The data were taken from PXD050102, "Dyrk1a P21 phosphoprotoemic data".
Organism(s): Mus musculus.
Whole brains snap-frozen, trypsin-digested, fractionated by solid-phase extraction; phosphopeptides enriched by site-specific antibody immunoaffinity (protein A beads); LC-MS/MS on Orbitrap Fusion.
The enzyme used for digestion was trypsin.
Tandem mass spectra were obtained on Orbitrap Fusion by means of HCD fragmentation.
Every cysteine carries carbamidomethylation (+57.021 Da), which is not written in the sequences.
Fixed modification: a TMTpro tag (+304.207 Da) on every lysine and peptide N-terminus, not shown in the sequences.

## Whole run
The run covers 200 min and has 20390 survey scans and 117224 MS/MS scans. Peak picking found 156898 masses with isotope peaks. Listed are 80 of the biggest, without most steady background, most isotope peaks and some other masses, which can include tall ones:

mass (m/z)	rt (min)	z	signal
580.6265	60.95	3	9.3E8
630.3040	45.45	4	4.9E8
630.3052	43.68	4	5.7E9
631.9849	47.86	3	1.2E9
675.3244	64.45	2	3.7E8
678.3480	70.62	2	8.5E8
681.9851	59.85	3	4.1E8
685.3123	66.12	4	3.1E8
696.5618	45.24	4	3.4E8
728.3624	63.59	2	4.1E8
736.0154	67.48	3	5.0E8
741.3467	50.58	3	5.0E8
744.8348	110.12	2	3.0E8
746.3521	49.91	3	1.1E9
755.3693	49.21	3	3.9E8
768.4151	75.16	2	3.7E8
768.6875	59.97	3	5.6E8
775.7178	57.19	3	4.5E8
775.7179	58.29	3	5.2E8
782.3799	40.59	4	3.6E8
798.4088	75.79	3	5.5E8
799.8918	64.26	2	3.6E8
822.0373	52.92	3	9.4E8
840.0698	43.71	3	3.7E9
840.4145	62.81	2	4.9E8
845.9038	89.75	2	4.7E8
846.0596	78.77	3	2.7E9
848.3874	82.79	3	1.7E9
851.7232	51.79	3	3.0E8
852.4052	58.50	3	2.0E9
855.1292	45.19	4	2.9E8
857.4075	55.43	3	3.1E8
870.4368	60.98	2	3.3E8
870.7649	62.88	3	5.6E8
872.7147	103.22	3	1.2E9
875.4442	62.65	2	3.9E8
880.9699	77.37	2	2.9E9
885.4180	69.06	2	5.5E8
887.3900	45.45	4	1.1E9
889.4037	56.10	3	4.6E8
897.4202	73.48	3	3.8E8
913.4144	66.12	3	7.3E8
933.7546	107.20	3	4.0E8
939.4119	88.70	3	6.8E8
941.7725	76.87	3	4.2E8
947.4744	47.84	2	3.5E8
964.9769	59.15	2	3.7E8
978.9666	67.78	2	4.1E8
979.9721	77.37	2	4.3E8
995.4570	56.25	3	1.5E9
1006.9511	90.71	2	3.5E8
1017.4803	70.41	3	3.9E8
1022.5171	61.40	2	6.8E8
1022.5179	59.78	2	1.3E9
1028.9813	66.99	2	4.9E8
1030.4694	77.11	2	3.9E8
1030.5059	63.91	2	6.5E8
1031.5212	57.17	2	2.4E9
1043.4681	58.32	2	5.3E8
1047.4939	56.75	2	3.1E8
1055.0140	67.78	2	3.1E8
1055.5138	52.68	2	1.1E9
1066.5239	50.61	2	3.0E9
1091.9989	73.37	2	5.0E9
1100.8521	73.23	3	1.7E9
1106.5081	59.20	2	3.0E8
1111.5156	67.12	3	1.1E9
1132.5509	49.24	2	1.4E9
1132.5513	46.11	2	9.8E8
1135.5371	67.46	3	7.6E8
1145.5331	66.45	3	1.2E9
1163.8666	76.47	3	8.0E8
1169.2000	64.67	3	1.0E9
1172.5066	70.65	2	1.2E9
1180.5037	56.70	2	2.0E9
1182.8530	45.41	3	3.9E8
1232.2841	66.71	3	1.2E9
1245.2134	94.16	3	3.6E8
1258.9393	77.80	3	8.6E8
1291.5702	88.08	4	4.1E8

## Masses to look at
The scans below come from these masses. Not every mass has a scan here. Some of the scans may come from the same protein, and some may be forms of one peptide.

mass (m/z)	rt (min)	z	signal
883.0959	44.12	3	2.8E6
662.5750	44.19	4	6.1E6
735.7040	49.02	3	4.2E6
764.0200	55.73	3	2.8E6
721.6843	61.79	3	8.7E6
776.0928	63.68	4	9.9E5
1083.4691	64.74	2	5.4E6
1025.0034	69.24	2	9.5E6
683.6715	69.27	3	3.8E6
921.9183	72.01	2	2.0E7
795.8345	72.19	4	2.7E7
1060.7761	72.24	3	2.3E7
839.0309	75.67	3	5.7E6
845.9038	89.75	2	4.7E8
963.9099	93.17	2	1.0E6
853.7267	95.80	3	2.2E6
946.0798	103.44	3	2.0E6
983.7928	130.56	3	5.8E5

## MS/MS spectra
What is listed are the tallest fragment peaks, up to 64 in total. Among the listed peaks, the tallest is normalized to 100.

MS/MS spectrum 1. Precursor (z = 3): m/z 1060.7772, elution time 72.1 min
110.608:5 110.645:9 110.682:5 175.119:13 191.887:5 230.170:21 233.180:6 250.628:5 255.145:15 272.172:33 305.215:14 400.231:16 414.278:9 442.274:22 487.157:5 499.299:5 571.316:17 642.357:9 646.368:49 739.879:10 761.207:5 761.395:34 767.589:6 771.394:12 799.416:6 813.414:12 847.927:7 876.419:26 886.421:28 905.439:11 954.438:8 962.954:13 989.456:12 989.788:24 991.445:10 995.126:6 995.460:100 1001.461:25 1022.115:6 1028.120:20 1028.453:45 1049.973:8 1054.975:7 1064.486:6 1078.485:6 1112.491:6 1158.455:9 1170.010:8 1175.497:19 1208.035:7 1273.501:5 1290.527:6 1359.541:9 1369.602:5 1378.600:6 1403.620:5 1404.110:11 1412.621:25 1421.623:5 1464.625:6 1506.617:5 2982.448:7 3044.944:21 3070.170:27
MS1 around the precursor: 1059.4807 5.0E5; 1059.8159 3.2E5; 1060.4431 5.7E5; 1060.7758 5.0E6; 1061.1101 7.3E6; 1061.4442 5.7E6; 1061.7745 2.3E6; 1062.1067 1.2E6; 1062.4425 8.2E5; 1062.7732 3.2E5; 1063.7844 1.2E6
Interpretation: HEAEDCKFS[+79.9663]DDS[+79.9663]DDDFVQPR (confidence 0.99)
Peak annotations: 646.368 is y5+; 1028.453 is p-H3PO4+++ isotope; 761.395 is y6+; 272.172 is y2+; 886.421 is b5+; 876.419 is y7+; 442.274 is b1+; 1028.120 is p-H3PO4+++; 1175.497 is y10-H3PO4+; 571.316 is b2+; 400.231 is y3+; 255.145 is y2-NH3+; 305.215 is cleaved tag; 962.954 is b11-H3PO4++; 175.119 is y1+; 813.414 is b8++; 771.394 is b4+; 905.439 is b10-H3PO4++; 739.879 is b7++; 991.445 is y8+; 642.357 is b3+; 1158.455 is y9+; 414.278 is a1+; 847.927 is b9-H3PO4++; 1290.527 is y11-H3PO4+; 499.299 is y4+

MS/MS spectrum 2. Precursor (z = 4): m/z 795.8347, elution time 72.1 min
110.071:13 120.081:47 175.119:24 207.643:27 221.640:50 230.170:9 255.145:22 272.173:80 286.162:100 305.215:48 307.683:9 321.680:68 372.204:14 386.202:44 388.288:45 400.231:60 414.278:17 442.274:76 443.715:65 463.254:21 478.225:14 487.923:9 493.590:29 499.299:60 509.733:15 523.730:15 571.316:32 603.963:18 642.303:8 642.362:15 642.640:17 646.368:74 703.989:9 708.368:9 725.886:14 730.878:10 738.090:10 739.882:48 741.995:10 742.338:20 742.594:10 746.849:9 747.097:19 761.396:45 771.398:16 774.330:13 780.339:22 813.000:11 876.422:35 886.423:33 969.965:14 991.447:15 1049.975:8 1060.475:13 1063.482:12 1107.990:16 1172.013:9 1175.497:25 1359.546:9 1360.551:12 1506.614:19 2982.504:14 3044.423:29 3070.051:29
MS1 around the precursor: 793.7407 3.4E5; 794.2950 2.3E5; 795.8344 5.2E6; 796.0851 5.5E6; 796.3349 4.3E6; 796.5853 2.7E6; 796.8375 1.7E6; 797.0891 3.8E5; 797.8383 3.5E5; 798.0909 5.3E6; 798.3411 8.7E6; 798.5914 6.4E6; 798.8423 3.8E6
The same neutral mass as scan 1, at another charge and at about the same time. Shared peaks include scan 1's y1+, y2+, y3+, y4+, y5+, y6+, y7+ and y8+.
Interpretation: HEAEDCKFS[+79.9663]DDS[+79.9663]DDDFVQPR (confidence 0.99)
Peak annotations: 286.162 is b2++; 272.173 is y2+; 442.274 is b1+; 646.368 is y5+; 321.680 is b3++; 443.715 is b5++; 400.231 is y3+; 499.299 is y4+; 221.640 is b1++; 305.215 is cleaved tag; 739.882 is b7++; 120.081 is imm. F; 761.396 is y6+; 386.202 is b4++; 876.422 is y7+; 886.423 is b5+; 571.316 is b2+; 493.590 is b7+++; 1175.497 is y10-H3PO4+; 175.119 is y1+; 255.145 is y2-NH3+; 414.278 is a1+; 771.398 is b4+; 991.447 is y8+; 523.730 is b6++; 1060.475 is y9-H3PO4+; 110.071 is imm. H; 730.878 is b7-H2O++; 708.368 is DCK internal

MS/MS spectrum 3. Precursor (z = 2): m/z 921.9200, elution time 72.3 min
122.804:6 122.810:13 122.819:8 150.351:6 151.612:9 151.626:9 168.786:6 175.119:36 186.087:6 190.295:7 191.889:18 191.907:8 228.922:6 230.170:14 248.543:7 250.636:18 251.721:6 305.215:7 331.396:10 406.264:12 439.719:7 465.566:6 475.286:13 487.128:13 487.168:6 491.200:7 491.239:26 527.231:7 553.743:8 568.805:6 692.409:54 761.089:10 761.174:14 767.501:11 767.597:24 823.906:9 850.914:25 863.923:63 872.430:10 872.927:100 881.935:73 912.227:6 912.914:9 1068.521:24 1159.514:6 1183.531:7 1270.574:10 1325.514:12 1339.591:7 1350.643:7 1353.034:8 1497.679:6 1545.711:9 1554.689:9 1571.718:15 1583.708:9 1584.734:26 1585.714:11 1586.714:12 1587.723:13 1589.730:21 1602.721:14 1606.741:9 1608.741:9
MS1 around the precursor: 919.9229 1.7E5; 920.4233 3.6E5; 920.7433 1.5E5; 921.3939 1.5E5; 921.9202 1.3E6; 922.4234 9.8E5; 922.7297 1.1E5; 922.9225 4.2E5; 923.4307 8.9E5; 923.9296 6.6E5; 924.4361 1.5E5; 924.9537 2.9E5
Interpretation: TS[+79.9663]SDCTDAAYIVR (confidence 0.95)
Peak annotations: 872.927 is p-H3PO4++; 692.409 is y6+; 175.119 is y1+; 1068.521 is y9+; 475.286 is b2-H3PO4+; 406.264 is b1+; 1270.574 is y11+; 912.914 is p-H2O++; 1183.531 is y10+; 1339.591 is y12-H3PO4+; 305.215 is cleaved tag

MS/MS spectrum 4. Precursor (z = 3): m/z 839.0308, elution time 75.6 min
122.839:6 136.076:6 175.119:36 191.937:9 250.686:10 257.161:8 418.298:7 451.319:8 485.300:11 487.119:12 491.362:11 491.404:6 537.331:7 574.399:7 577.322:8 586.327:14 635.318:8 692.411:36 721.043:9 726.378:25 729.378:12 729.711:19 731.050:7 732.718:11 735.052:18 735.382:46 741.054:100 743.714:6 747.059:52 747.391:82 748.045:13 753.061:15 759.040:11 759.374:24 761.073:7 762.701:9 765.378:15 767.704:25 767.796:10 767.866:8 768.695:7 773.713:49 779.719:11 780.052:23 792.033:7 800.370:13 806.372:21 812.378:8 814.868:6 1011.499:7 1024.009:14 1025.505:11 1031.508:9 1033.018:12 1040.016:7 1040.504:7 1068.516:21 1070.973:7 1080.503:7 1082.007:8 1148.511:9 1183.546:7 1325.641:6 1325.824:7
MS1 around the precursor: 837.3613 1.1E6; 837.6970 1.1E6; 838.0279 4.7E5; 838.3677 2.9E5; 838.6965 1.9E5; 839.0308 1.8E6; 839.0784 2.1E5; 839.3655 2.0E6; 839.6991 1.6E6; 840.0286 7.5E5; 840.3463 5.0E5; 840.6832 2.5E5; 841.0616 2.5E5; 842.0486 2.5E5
Interpretation: IRS[+79.9663]RTS[+79.9663]S[+79.9663]DCTDAAYIVR (confidence 0.35); alternatively IRS[+79.9663]RT[+79.9663]SS[+79.9663]DCTDAAYIVR (confidence 0.20); alternatively IRSRT[+79.9663]S[+79.9663]S[+79.9663]DCTDAAYIVR (confidence 0.20); alternatively IRS[+79.9663]RT[+79.9663]S[+79.9663]SDCTDAAYIVR (confidence 0.05); alternatively none of these (confidence 0.20)
Peak annotations (best match): 175.119 is y1+; 692.411 is y6+; 1068.516 is y9+; 806.372 is p-H3PO4+++; 1148.511 is b6-NH3+; 257.161 is y2-NH3+; 1183.546 is y10+; 574.399 is b2+; 418.298 is b1+; 136.076 is imm. Y

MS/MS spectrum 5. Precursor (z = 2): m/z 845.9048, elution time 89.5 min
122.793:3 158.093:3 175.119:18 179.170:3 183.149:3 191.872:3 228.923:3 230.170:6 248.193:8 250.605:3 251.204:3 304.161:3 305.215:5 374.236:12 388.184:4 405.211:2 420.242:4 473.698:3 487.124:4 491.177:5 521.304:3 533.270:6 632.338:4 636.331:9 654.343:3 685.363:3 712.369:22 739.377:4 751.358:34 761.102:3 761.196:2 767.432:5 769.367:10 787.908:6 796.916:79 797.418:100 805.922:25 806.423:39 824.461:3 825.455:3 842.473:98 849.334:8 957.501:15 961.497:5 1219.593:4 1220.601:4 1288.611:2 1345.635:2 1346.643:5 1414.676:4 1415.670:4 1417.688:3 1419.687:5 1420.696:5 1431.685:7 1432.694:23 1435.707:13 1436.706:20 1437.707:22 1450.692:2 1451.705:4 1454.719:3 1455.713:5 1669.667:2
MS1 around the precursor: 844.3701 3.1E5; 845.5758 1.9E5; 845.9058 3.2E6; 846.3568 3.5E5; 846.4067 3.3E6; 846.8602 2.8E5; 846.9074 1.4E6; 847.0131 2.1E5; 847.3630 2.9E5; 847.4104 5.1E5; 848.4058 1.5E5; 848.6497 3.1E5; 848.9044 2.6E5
Interpretation: S[+79.9663]FDDPIVQTER (confidence 0.99)
Peak annotations: 797.418 is p-H3PO4++ isotope; 842.473 is y7+; 796.916 is p-H3PO4++; 751.358 is b4-H3PO4+; 175.119 is y1+; 957.501 is y8+; 636.331 is b3-H3PO4+; 849.334 is b4+; 533.270 is y4+; 961.497 is b6-H3PO4+; 305.215 is cleaved tag; 388.184 is y3-NH3+; 1220.601 is y10+ isotope; 1219.593 is y10+; 632.338 is y5+; 521.304 is b2-H3PO4+; 824.461 is y7-H2O+; 304.161 is y2+; 825.455 is y7-NH3+; 158.093 is y1-NH3+; 405.211 is y3+

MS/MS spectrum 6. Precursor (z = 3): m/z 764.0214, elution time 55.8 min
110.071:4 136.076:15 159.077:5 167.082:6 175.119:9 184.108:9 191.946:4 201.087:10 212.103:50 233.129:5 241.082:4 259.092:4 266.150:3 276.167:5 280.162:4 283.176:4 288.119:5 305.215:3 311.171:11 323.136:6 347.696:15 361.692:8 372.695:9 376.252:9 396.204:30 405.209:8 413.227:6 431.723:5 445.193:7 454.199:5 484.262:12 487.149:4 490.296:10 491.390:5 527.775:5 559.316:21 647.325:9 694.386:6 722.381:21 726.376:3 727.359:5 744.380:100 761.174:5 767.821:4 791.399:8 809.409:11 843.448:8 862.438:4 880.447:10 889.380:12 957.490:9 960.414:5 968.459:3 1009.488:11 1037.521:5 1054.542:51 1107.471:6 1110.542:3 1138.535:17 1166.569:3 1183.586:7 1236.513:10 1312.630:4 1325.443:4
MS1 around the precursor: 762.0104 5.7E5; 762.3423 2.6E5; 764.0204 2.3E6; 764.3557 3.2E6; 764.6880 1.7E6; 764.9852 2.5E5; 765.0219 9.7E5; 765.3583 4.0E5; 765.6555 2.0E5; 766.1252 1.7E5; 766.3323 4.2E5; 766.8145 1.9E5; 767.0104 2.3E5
Interpretation: ANS[+79.9663]YSAEEPNVPYAHTR (confidence 0.99)
Peak annotations: 744.380 is y6+; 1054.542 is y9+; 212.103 is PN internal; 396.204 is y3-NH3+; 722.381 is b4-H3PO4+; 559.316 is b3-H3PO4+; 1138.535 is b8-H3PO4+; 136.076 is imm. Y; 889.380 is b5-H2O+; 484.262 is y4+; 809.409 is b5-H3PO4+; 1009.488 is b7-H3PO4+; 311.171 is PNV internal; 201.087 is AE internal; 490.296 is b2+; 880.447 is b6-H3PO4+; 1236.513 is b8+; 376.252 is b1+; 957.490 is y8+; 647.325 is y5+; 372.695 is y6++; 184.108 is PN-CO internal; 175.119 is y1+; 843.448 is y7+; 1183.586 is y10+; 1107.471 is b7+; 413.227 is y3+; 527.775 is y9++; 1037.521 is y9-NH3+; 960.414 is b6-H2O+; 288.119 is SAE internal; 727.359 is y6-NH3+; 159.077 is SA internal; 276.167 is y2+; 259.092 is EE internal; 241.082 is EE-H2O internal; 110.071 is imm. H; 1312.630 is y11+; 305.215 is cleaved tag; 726.376 is y6-H2O+; 1166.569 is y10-NH3+

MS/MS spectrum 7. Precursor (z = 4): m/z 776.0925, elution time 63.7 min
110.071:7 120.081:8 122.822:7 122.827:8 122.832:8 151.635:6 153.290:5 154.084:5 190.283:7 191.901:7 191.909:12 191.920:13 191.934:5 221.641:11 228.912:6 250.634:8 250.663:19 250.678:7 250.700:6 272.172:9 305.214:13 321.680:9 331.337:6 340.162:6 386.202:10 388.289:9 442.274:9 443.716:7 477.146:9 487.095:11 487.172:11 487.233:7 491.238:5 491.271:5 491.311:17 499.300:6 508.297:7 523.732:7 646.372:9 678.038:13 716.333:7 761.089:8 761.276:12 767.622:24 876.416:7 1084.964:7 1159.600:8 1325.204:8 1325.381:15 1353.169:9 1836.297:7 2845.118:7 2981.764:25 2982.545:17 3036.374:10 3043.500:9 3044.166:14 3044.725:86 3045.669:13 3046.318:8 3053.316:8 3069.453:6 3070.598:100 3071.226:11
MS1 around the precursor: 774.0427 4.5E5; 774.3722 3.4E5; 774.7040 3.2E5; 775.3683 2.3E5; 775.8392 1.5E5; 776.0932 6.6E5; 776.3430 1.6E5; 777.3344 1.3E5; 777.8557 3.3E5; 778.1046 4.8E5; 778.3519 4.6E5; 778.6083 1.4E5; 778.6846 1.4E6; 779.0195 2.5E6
Interpretation: HEAEDCKFS[+79.9663]DDSDDDFVQPR at M+1 (confidence 0.50); alternatively HEAEDCKFSDDS[+79.9663]DDDFVQPR at M+1 (confidence 0.40)
Peak annotations (best match): 305.214 is cleaved tag; 221.641 is b1++; 386.202 is b4++; 442.274 is b1+; 646.372 is y5+; 272.172 is y2+; 321.680 is b3++; 120.081 is imm. F; 876.416 is y7+; 443.716 is b5++; 523.732 is b6++; 110.071 is imm. H; 499.300 is y4+

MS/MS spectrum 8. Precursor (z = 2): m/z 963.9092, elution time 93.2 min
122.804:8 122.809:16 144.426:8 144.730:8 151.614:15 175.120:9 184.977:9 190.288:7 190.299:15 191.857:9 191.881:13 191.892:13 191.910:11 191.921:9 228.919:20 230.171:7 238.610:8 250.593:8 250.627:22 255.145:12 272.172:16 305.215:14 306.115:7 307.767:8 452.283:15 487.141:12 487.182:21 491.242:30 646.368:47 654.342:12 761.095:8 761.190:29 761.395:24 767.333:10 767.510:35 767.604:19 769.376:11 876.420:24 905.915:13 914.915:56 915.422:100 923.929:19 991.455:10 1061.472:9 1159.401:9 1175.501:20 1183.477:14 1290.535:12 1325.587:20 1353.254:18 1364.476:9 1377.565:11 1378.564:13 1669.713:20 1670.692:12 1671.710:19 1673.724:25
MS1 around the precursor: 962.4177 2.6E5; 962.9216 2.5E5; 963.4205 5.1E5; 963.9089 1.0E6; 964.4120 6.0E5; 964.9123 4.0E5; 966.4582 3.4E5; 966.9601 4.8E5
Compared with scan 2, this peptide measures about 1253.51 Da lighter. Recurring here: that scan's y1+, y2+, y5+, y6+, y7+ and y8+.
Interpretation: FSDDS[+79.9663]DDDFVQPR (confidence 0.99)
Peak annotations: 915.422 is p-H3PO4++ isotope; 914.915 is p-H3PO4++; 646.368 is y5+; 876.420 is y7+; 761.395 is y6+; 1175.501 is y10-H3PO4+; 272.172 is y2+; 452.283 is b1+; 305.215 is cleaved tag; 1183.477 is b8-H3PO4+; 1378.564 is y12-H3PO4+ isotope; 255.145 is y2-NH3+; 654.342 is b3+; 1290.535 is y11-H3PO4+; 1377.565 is y12-H3PO4+; 769.376 is b4+; 991.455 is y8+; 175.120 is y1+

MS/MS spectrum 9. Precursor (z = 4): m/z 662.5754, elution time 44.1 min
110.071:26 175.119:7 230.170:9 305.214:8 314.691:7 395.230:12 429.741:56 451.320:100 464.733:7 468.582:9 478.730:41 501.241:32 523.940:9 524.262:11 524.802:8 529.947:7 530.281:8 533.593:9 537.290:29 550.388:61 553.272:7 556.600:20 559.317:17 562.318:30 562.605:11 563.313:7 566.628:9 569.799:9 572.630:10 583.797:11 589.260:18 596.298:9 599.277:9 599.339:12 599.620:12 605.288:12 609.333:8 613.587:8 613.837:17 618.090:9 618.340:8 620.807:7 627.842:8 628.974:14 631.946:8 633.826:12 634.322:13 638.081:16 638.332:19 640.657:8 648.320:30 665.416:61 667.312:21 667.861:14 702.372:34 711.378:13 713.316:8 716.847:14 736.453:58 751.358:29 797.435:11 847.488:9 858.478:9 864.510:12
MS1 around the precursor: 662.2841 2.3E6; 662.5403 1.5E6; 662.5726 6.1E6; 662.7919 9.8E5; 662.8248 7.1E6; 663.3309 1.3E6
Interpretation: AGEARS[+79.9663]PLEHS[+79.9663]PSQADVK (confidence 0.80); alternatively AGEARS[+79.9663]PLEHSPS[+79.9663]QADVK (confidence 0.15)
Peak annotations (best match): 451.320 is y1+; 550.388 is y2+; 665.416 is y3+; 736.453 is y4+; 429.741 is b6-H3PO4++; 478.730 is b6++; 562.318 is b3+; 648.320 is b9++; 751.358 is b11-H3PO4++; 110.071 is imm. H; 638.332 is p-H3PO4++++ isotope; 559.317 is y8-H3PO4++; 638.081 is p-H3PO4++++; 667.861 is b10-H3PO4++; 716.847 is b10++; 864.510 is y5+; 395.230 is b5++; 797.435 is y12-H3PO4++; 583.797 is b8++; 847.488 is y5-NH3+; 858.478 is b6-H3PO4+; 305.214 is cleaved tag; 524.802 is y7++; 627.842 is y9-H3PO4++

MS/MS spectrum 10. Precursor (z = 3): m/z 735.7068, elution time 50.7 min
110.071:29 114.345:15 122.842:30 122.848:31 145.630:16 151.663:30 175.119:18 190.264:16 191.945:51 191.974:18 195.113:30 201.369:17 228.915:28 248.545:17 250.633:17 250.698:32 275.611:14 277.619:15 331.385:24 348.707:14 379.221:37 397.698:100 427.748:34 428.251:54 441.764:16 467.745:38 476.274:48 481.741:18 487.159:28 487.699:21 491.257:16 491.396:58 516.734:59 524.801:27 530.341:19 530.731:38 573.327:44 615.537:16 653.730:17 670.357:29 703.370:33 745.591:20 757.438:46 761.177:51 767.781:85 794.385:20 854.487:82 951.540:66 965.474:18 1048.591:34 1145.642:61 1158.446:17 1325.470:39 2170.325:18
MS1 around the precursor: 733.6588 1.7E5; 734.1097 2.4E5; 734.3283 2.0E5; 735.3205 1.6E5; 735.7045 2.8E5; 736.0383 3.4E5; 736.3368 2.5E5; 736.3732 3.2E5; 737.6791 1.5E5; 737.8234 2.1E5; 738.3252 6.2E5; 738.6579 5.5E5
Interpretation: RS[+79.9663]PS[+79.9663]PAPPPPPPPPPPR (confidence 0.99)
Peak annotations: 397.698 is b4-H3PO4++; 854.487 is y8+; 951.540 is y9+; 1145.642 is y11+; 476.274 is y9++; 757.438 is y7+; 573.327 is y11++; 530.731 is b6++; 379.221 is y7++; 1048.591 is y10+; 427.748 is y8++; 524.801 is y10++; 794.385 is b4-H3PO4+; 530.341 is b2-H3PO4+; 175.119 is y1+; 481.741 is b6-H3PO4++

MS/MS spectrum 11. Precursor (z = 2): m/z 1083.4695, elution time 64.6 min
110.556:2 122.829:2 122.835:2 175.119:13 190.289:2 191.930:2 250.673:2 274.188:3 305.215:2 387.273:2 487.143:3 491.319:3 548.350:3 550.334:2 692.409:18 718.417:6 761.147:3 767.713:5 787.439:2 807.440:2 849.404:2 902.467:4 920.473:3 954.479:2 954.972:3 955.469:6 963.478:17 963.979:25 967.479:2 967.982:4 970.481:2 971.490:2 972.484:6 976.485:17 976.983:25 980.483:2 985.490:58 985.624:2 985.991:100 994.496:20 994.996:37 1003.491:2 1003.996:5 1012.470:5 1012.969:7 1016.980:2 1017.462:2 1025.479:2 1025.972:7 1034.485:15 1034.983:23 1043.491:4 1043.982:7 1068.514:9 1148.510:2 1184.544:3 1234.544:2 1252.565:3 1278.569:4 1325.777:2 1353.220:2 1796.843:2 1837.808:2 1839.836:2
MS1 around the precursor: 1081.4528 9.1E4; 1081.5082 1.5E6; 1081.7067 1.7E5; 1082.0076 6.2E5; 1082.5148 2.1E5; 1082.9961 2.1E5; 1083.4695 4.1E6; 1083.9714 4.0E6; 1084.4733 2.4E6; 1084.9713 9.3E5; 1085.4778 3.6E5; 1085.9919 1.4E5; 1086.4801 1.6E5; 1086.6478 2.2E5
Interpretation: SRTS[+79.9663]S[+79.9663]DCTDAAYIVR (confidence 0.45); alternatively SRTS[+79.9663]SDCT[+79.9663]DAAYIVR (confidence 0.15); alternatively SRT[+79.9663]SS[+79.9663]DCTDAAYIVR (confidence 0.15); alternatively S[+79.9663]RTSS[+79.9663]DCTDAAYIVR (confidence 0.10); alternatively none of these (confidence 0.15)
Peak annotations (best match): 1034.983 is p-H3PO4++ isotope; 692.409 is y6+; 1034.485 is p-H3PO4++; 175.119 is y1+; 1068.514 is y9+; 718.417 is b4-H3PO4+; 1252.565 is y11-H3PO4+; 274.188 is y2+; 548.350 is b2+; 387.273 is y3+; 807.440 is y7+; 550.334 is y4+; 305.215 is cleaved tag

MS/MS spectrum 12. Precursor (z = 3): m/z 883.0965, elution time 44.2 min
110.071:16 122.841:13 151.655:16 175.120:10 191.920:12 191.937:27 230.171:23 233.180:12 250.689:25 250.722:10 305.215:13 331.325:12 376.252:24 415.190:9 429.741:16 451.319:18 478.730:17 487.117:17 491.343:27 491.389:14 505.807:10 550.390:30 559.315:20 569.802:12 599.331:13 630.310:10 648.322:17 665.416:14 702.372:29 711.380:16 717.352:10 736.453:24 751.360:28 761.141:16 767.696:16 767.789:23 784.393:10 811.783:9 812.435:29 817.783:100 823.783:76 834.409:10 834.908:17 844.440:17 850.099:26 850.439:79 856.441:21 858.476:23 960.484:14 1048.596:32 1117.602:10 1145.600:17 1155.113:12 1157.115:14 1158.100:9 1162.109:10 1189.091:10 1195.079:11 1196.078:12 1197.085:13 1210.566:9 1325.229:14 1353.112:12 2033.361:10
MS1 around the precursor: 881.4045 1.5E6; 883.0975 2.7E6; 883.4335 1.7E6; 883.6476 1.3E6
Interpretation: AGEARS[+79.9663]PLEHS[+79.9663]PSQADVK (confidence 0.98)
Peak annotations: 850.439 is p-H3PO4+++; 1048.596 is y7+; 550.390 is y2+; 751.360 is b11-H3PO4++; 736.453 is y4+; 376.252 is b1+; 858.476 is b6-H3PO4+; 559.315 is y8-H3PO4++; 451.319 is y1+; 648.322 is b9++; 478.730 is b6++; 110.071 is imm. H; 429.741 is b6-H3PO4++; 665.416 is y3+; 599.331 is b9-H3PO4++; 305.215 is cleaved tag

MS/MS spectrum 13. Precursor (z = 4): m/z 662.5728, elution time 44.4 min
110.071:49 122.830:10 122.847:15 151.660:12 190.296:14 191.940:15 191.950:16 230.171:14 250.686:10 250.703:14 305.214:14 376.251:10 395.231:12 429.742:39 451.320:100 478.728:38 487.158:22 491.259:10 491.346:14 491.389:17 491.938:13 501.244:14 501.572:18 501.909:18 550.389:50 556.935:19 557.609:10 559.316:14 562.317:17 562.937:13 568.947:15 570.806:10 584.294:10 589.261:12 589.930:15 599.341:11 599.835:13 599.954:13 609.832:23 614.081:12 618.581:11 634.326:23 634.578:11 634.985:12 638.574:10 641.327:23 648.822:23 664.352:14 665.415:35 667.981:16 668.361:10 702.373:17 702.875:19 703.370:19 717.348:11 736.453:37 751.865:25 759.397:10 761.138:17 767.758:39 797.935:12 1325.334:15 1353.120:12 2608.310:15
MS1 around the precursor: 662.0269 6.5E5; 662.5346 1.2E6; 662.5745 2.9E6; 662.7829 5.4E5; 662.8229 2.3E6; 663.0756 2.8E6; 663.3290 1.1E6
The same neutral mass as scan 12, in a different charge state and at about the same time. Recurring here: that scan's b1+, b6++, y1+, y2+, y3+ and y4+.
Interpretation: AGEARS[+79.9663]PLEHS[+79.9663]PSQADVK (confidence 0.90); alternatively AGEARS[+79.9663]PLEHSPS[+79.9663]QADVK (confidence 0.05)
Peak annotations (best match): 451.320 is y1+; 550.389 is y2+; 110.071 is imm. H; 429.742 is b6-H3PO4++; 478.728 is b6++; 736.453 is y4+; 665.415 is y3+; 562.317 is b3+; 305.214 is cleaved tag; 559.316 is y8-H3PO4++; 395.231 is b5++; 376.251 is b1+

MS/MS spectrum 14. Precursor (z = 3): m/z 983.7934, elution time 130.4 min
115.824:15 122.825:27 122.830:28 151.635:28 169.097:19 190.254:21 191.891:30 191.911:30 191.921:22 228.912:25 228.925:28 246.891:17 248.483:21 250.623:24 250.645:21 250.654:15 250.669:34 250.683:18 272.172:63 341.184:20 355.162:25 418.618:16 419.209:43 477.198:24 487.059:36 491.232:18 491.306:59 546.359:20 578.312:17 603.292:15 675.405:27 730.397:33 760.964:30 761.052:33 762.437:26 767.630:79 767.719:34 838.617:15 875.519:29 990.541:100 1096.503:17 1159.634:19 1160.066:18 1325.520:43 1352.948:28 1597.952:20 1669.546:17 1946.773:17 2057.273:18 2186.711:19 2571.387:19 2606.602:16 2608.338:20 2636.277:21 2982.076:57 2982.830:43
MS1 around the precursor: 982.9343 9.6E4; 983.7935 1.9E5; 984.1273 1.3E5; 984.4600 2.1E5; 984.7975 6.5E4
Interpretation: LQESIDPAGEETIS[+79.9663]PTS[+79.9663]PTLM[+15.9949]PR (confidence 0.45); alternatively LQESIDPAGEETISPT[+79.9663]S[+79.9663]PTLM[+15.9949]PR (confidence 0.15); alternatively LQESIDPAGEETIS[+79.9663]PT[+79.9663]SPTLM[+15.9949]PR (confidence 0.10); alternatively LQESIDPAGEET[+79.9663]IS[+79.9663]PTSPTLM[+15.9949]PR (confidence 0.10); alternatively none of these (confidence 0.20)
Peak annotations (best match): 990.541 is b6+; 272.172 is y2+; 419.209 is y3+; 730.397 is y6+; 875.519 is b5+; 675.405 is b3+; 762.437 is b4+; 355.162 is PAGE internal; 546.359 is b2+

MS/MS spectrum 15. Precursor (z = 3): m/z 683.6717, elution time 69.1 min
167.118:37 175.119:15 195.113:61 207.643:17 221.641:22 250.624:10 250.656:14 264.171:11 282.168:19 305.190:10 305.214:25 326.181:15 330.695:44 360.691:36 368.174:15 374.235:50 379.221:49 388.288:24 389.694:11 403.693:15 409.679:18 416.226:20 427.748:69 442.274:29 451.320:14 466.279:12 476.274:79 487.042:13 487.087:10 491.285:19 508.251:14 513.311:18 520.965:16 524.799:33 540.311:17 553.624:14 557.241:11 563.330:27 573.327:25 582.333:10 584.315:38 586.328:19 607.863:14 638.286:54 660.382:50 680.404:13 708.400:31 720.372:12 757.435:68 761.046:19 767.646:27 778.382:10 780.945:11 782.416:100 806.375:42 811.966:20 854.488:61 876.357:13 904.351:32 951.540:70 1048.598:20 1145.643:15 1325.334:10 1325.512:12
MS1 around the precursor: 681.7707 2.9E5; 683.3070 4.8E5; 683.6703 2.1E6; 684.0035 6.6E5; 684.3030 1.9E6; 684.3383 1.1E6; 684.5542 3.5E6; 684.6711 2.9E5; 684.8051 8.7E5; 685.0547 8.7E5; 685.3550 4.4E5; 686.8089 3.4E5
Relative to scan 10, the neutral mass is about 156.11 Da lighter. Recurring here: scan 10's y8+, y8++, y9+, y9++, y10+, y10++, y11+ and y11++.
Interpretation: S[+79.9663]PS[+79.9663]PAPPPPPPPPPPR (confidence 0.99)
Peak annotations: 476.274 is y9++; 951.540 is y9+; 427.748 is y8++; 757.435 is y7+; 854.488 is y8+; 195.113 is PP internal; 638.286 is b3-H3PO4+; 660.382 is y6+; 379.221 is y7++; 330.695 is y6++; 806.375 is b5-H3PO4+; 167.118 is PP-CO internal; 524.799 is y10++; 904.351 is b5+; 563.330 is y5+; 305.214 is cleaved tag; 573.327 is y11++; 1048.598 is y10+; 282.168 is y5++; 1145.643 is y11+; 175.119 is y1+; 876.357 is a5+; 466.279 is y4+

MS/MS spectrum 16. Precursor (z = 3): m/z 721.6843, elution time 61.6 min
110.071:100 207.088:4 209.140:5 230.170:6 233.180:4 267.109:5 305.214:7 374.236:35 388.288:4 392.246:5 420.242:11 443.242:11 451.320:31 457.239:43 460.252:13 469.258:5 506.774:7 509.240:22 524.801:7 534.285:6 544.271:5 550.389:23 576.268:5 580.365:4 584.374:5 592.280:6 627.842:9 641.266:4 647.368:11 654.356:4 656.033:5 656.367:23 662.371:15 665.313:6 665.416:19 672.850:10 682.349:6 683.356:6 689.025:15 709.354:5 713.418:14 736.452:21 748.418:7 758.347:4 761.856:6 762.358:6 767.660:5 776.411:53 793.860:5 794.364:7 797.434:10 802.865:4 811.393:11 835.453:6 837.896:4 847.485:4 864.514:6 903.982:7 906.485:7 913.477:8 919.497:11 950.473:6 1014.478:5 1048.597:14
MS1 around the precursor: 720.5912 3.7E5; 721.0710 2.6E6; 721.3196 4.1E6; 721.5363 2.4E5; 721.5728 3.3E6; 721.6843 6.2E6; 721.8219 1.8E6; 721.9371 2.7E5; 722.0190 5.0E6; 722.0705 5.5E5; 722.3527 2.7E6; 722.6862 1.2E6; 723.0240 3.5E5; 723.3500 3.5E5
Against scan 13, this peptide measures about 484.23 Da lighter. Recurring here: scan 13's y1+, y2+, y3+ and y4+.
Interpretation: S[+79.9663]PLEHS[+79.9663]PSQADVK (confidence 0.99)
Peak annotations: 110.071 is imm. H; 451.320 is y1+; 550.389 is y2+; 509.240 is b6-H3PO4++; 736.452 is y4+; 665.416 is y3+; 689.025 is p-H3PO4+++; 1048.597 is y7+; 713.418 is b4-H3PO4+; 811.393 is b4+; 797.434 is y12-H3PO4++; 627.842 is y9-H3PO4++; 305.214 is cleaved tag; 524.801 is y7++; 682.349 is b3+; 864.514 is y5+; 665.313 is b9-H3PO4++; 267.109 is EH internal; 584.374 is b3-H3PO4+; 758.347 is b11-H3PO4++; 641.266 is b8-H2O++; 654.356 is a3+; 847.485 is y5-NH3+

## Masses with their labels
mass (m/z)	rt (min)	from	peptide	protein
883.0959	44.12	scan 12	AGEARS[+79.9663]PLEHS[+79.9663]PSQADVK	Kcnh5
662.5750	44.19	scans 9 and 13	AGEARS[+79.9663]PLEHS[+79.9663]PSQADVK (site uncertain)	Kcnh5
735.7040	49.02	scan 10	RS[+79.9663]PS[+79.9663]PAPPPPPPPPPPR	Srrm1
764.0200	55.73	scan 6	ANS[+79.9663]YSAEEPNVPYAHTR	Trpm3
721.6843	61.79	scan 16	S[+79.9663]PLEHS[+79.9663]PSQADVK	Kcnh5
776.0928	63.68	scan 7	HEAEDCKFS[+79.9663]DDSDDDFVQPR at M+1 (site uncertain)	Trim24
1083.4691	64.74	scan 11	SRTS[+79.9663]S[+79.9663]DCTDAAYIVR (only a guess)	Trpm3, if the peptide is right
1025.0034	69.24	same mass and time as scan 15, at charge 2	S[+79.9663]PS[+79.9663]PAPPPPPPPPPPR	Srrm1
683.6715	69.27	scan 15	S[+79.9663]PS[+79.9663]PAPPPPPPPPPPR	Srrm1
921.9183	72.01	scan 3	TS[+79.9663]SDCTDAAYIVR	Trpm3
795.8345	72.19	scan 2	HEAEDCKFS[+79.9663]DDS[+79.9663]DDDFVQPR	Trim24
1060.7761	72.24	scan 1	HEAEDCKFS[+79.9663]DDS[+79.9663]DDDFVQPR	Trim24
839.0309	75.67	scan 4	IRS[+79.9663]RTS[+79.9663]S[+79.9663]DCTDAAYIVR (only a guess)	Trpm3, if the peptide is right
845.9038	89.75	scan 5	S[+79.9663]FDDPIVQTER	Hspa4l
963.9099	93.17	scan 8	FSDDS[+79.9663]DDDFVQPR	Trim24
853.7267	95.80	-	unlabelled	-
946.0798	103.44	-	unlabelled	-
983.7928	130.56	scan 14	LQESIDPAGEETIS[+79.9663]PTS[+79.9663]PTLM[+15.9949]PR (only a guess)	Trpm3, if the peptide is right

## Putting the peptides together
- Scans 1, 2, 7 and 8: 2 peptides of Transcription intermediary factor 1-alpha (Trim24, Q64127). These scans cover residues 1018-1037 of its 1051 residues.
- Scans 3 and 6: 2 peptides of Transient receptor potential cation channel subfamily M member 3 (Trpm3, J9SQF3). These scans cover residues 1310-1322 and 1660-1676 of its 1732 residues. Scans 4, 11 and 14 may belong here too.
- Scans 9, 12, 13 and 16: 2 peptides of Voltage-gated delayed rectifier potassium channel KCNH5 (Kcnh5, Q920E3). These scans cover residues 878-895 of its 988 residues.
- Scans 10 and 15: 2 peptides of Serine/arginine repetitive matrix protein 1 (Srrm1, Q52KI8). These scans cover residues 571-587 of its 946 residues.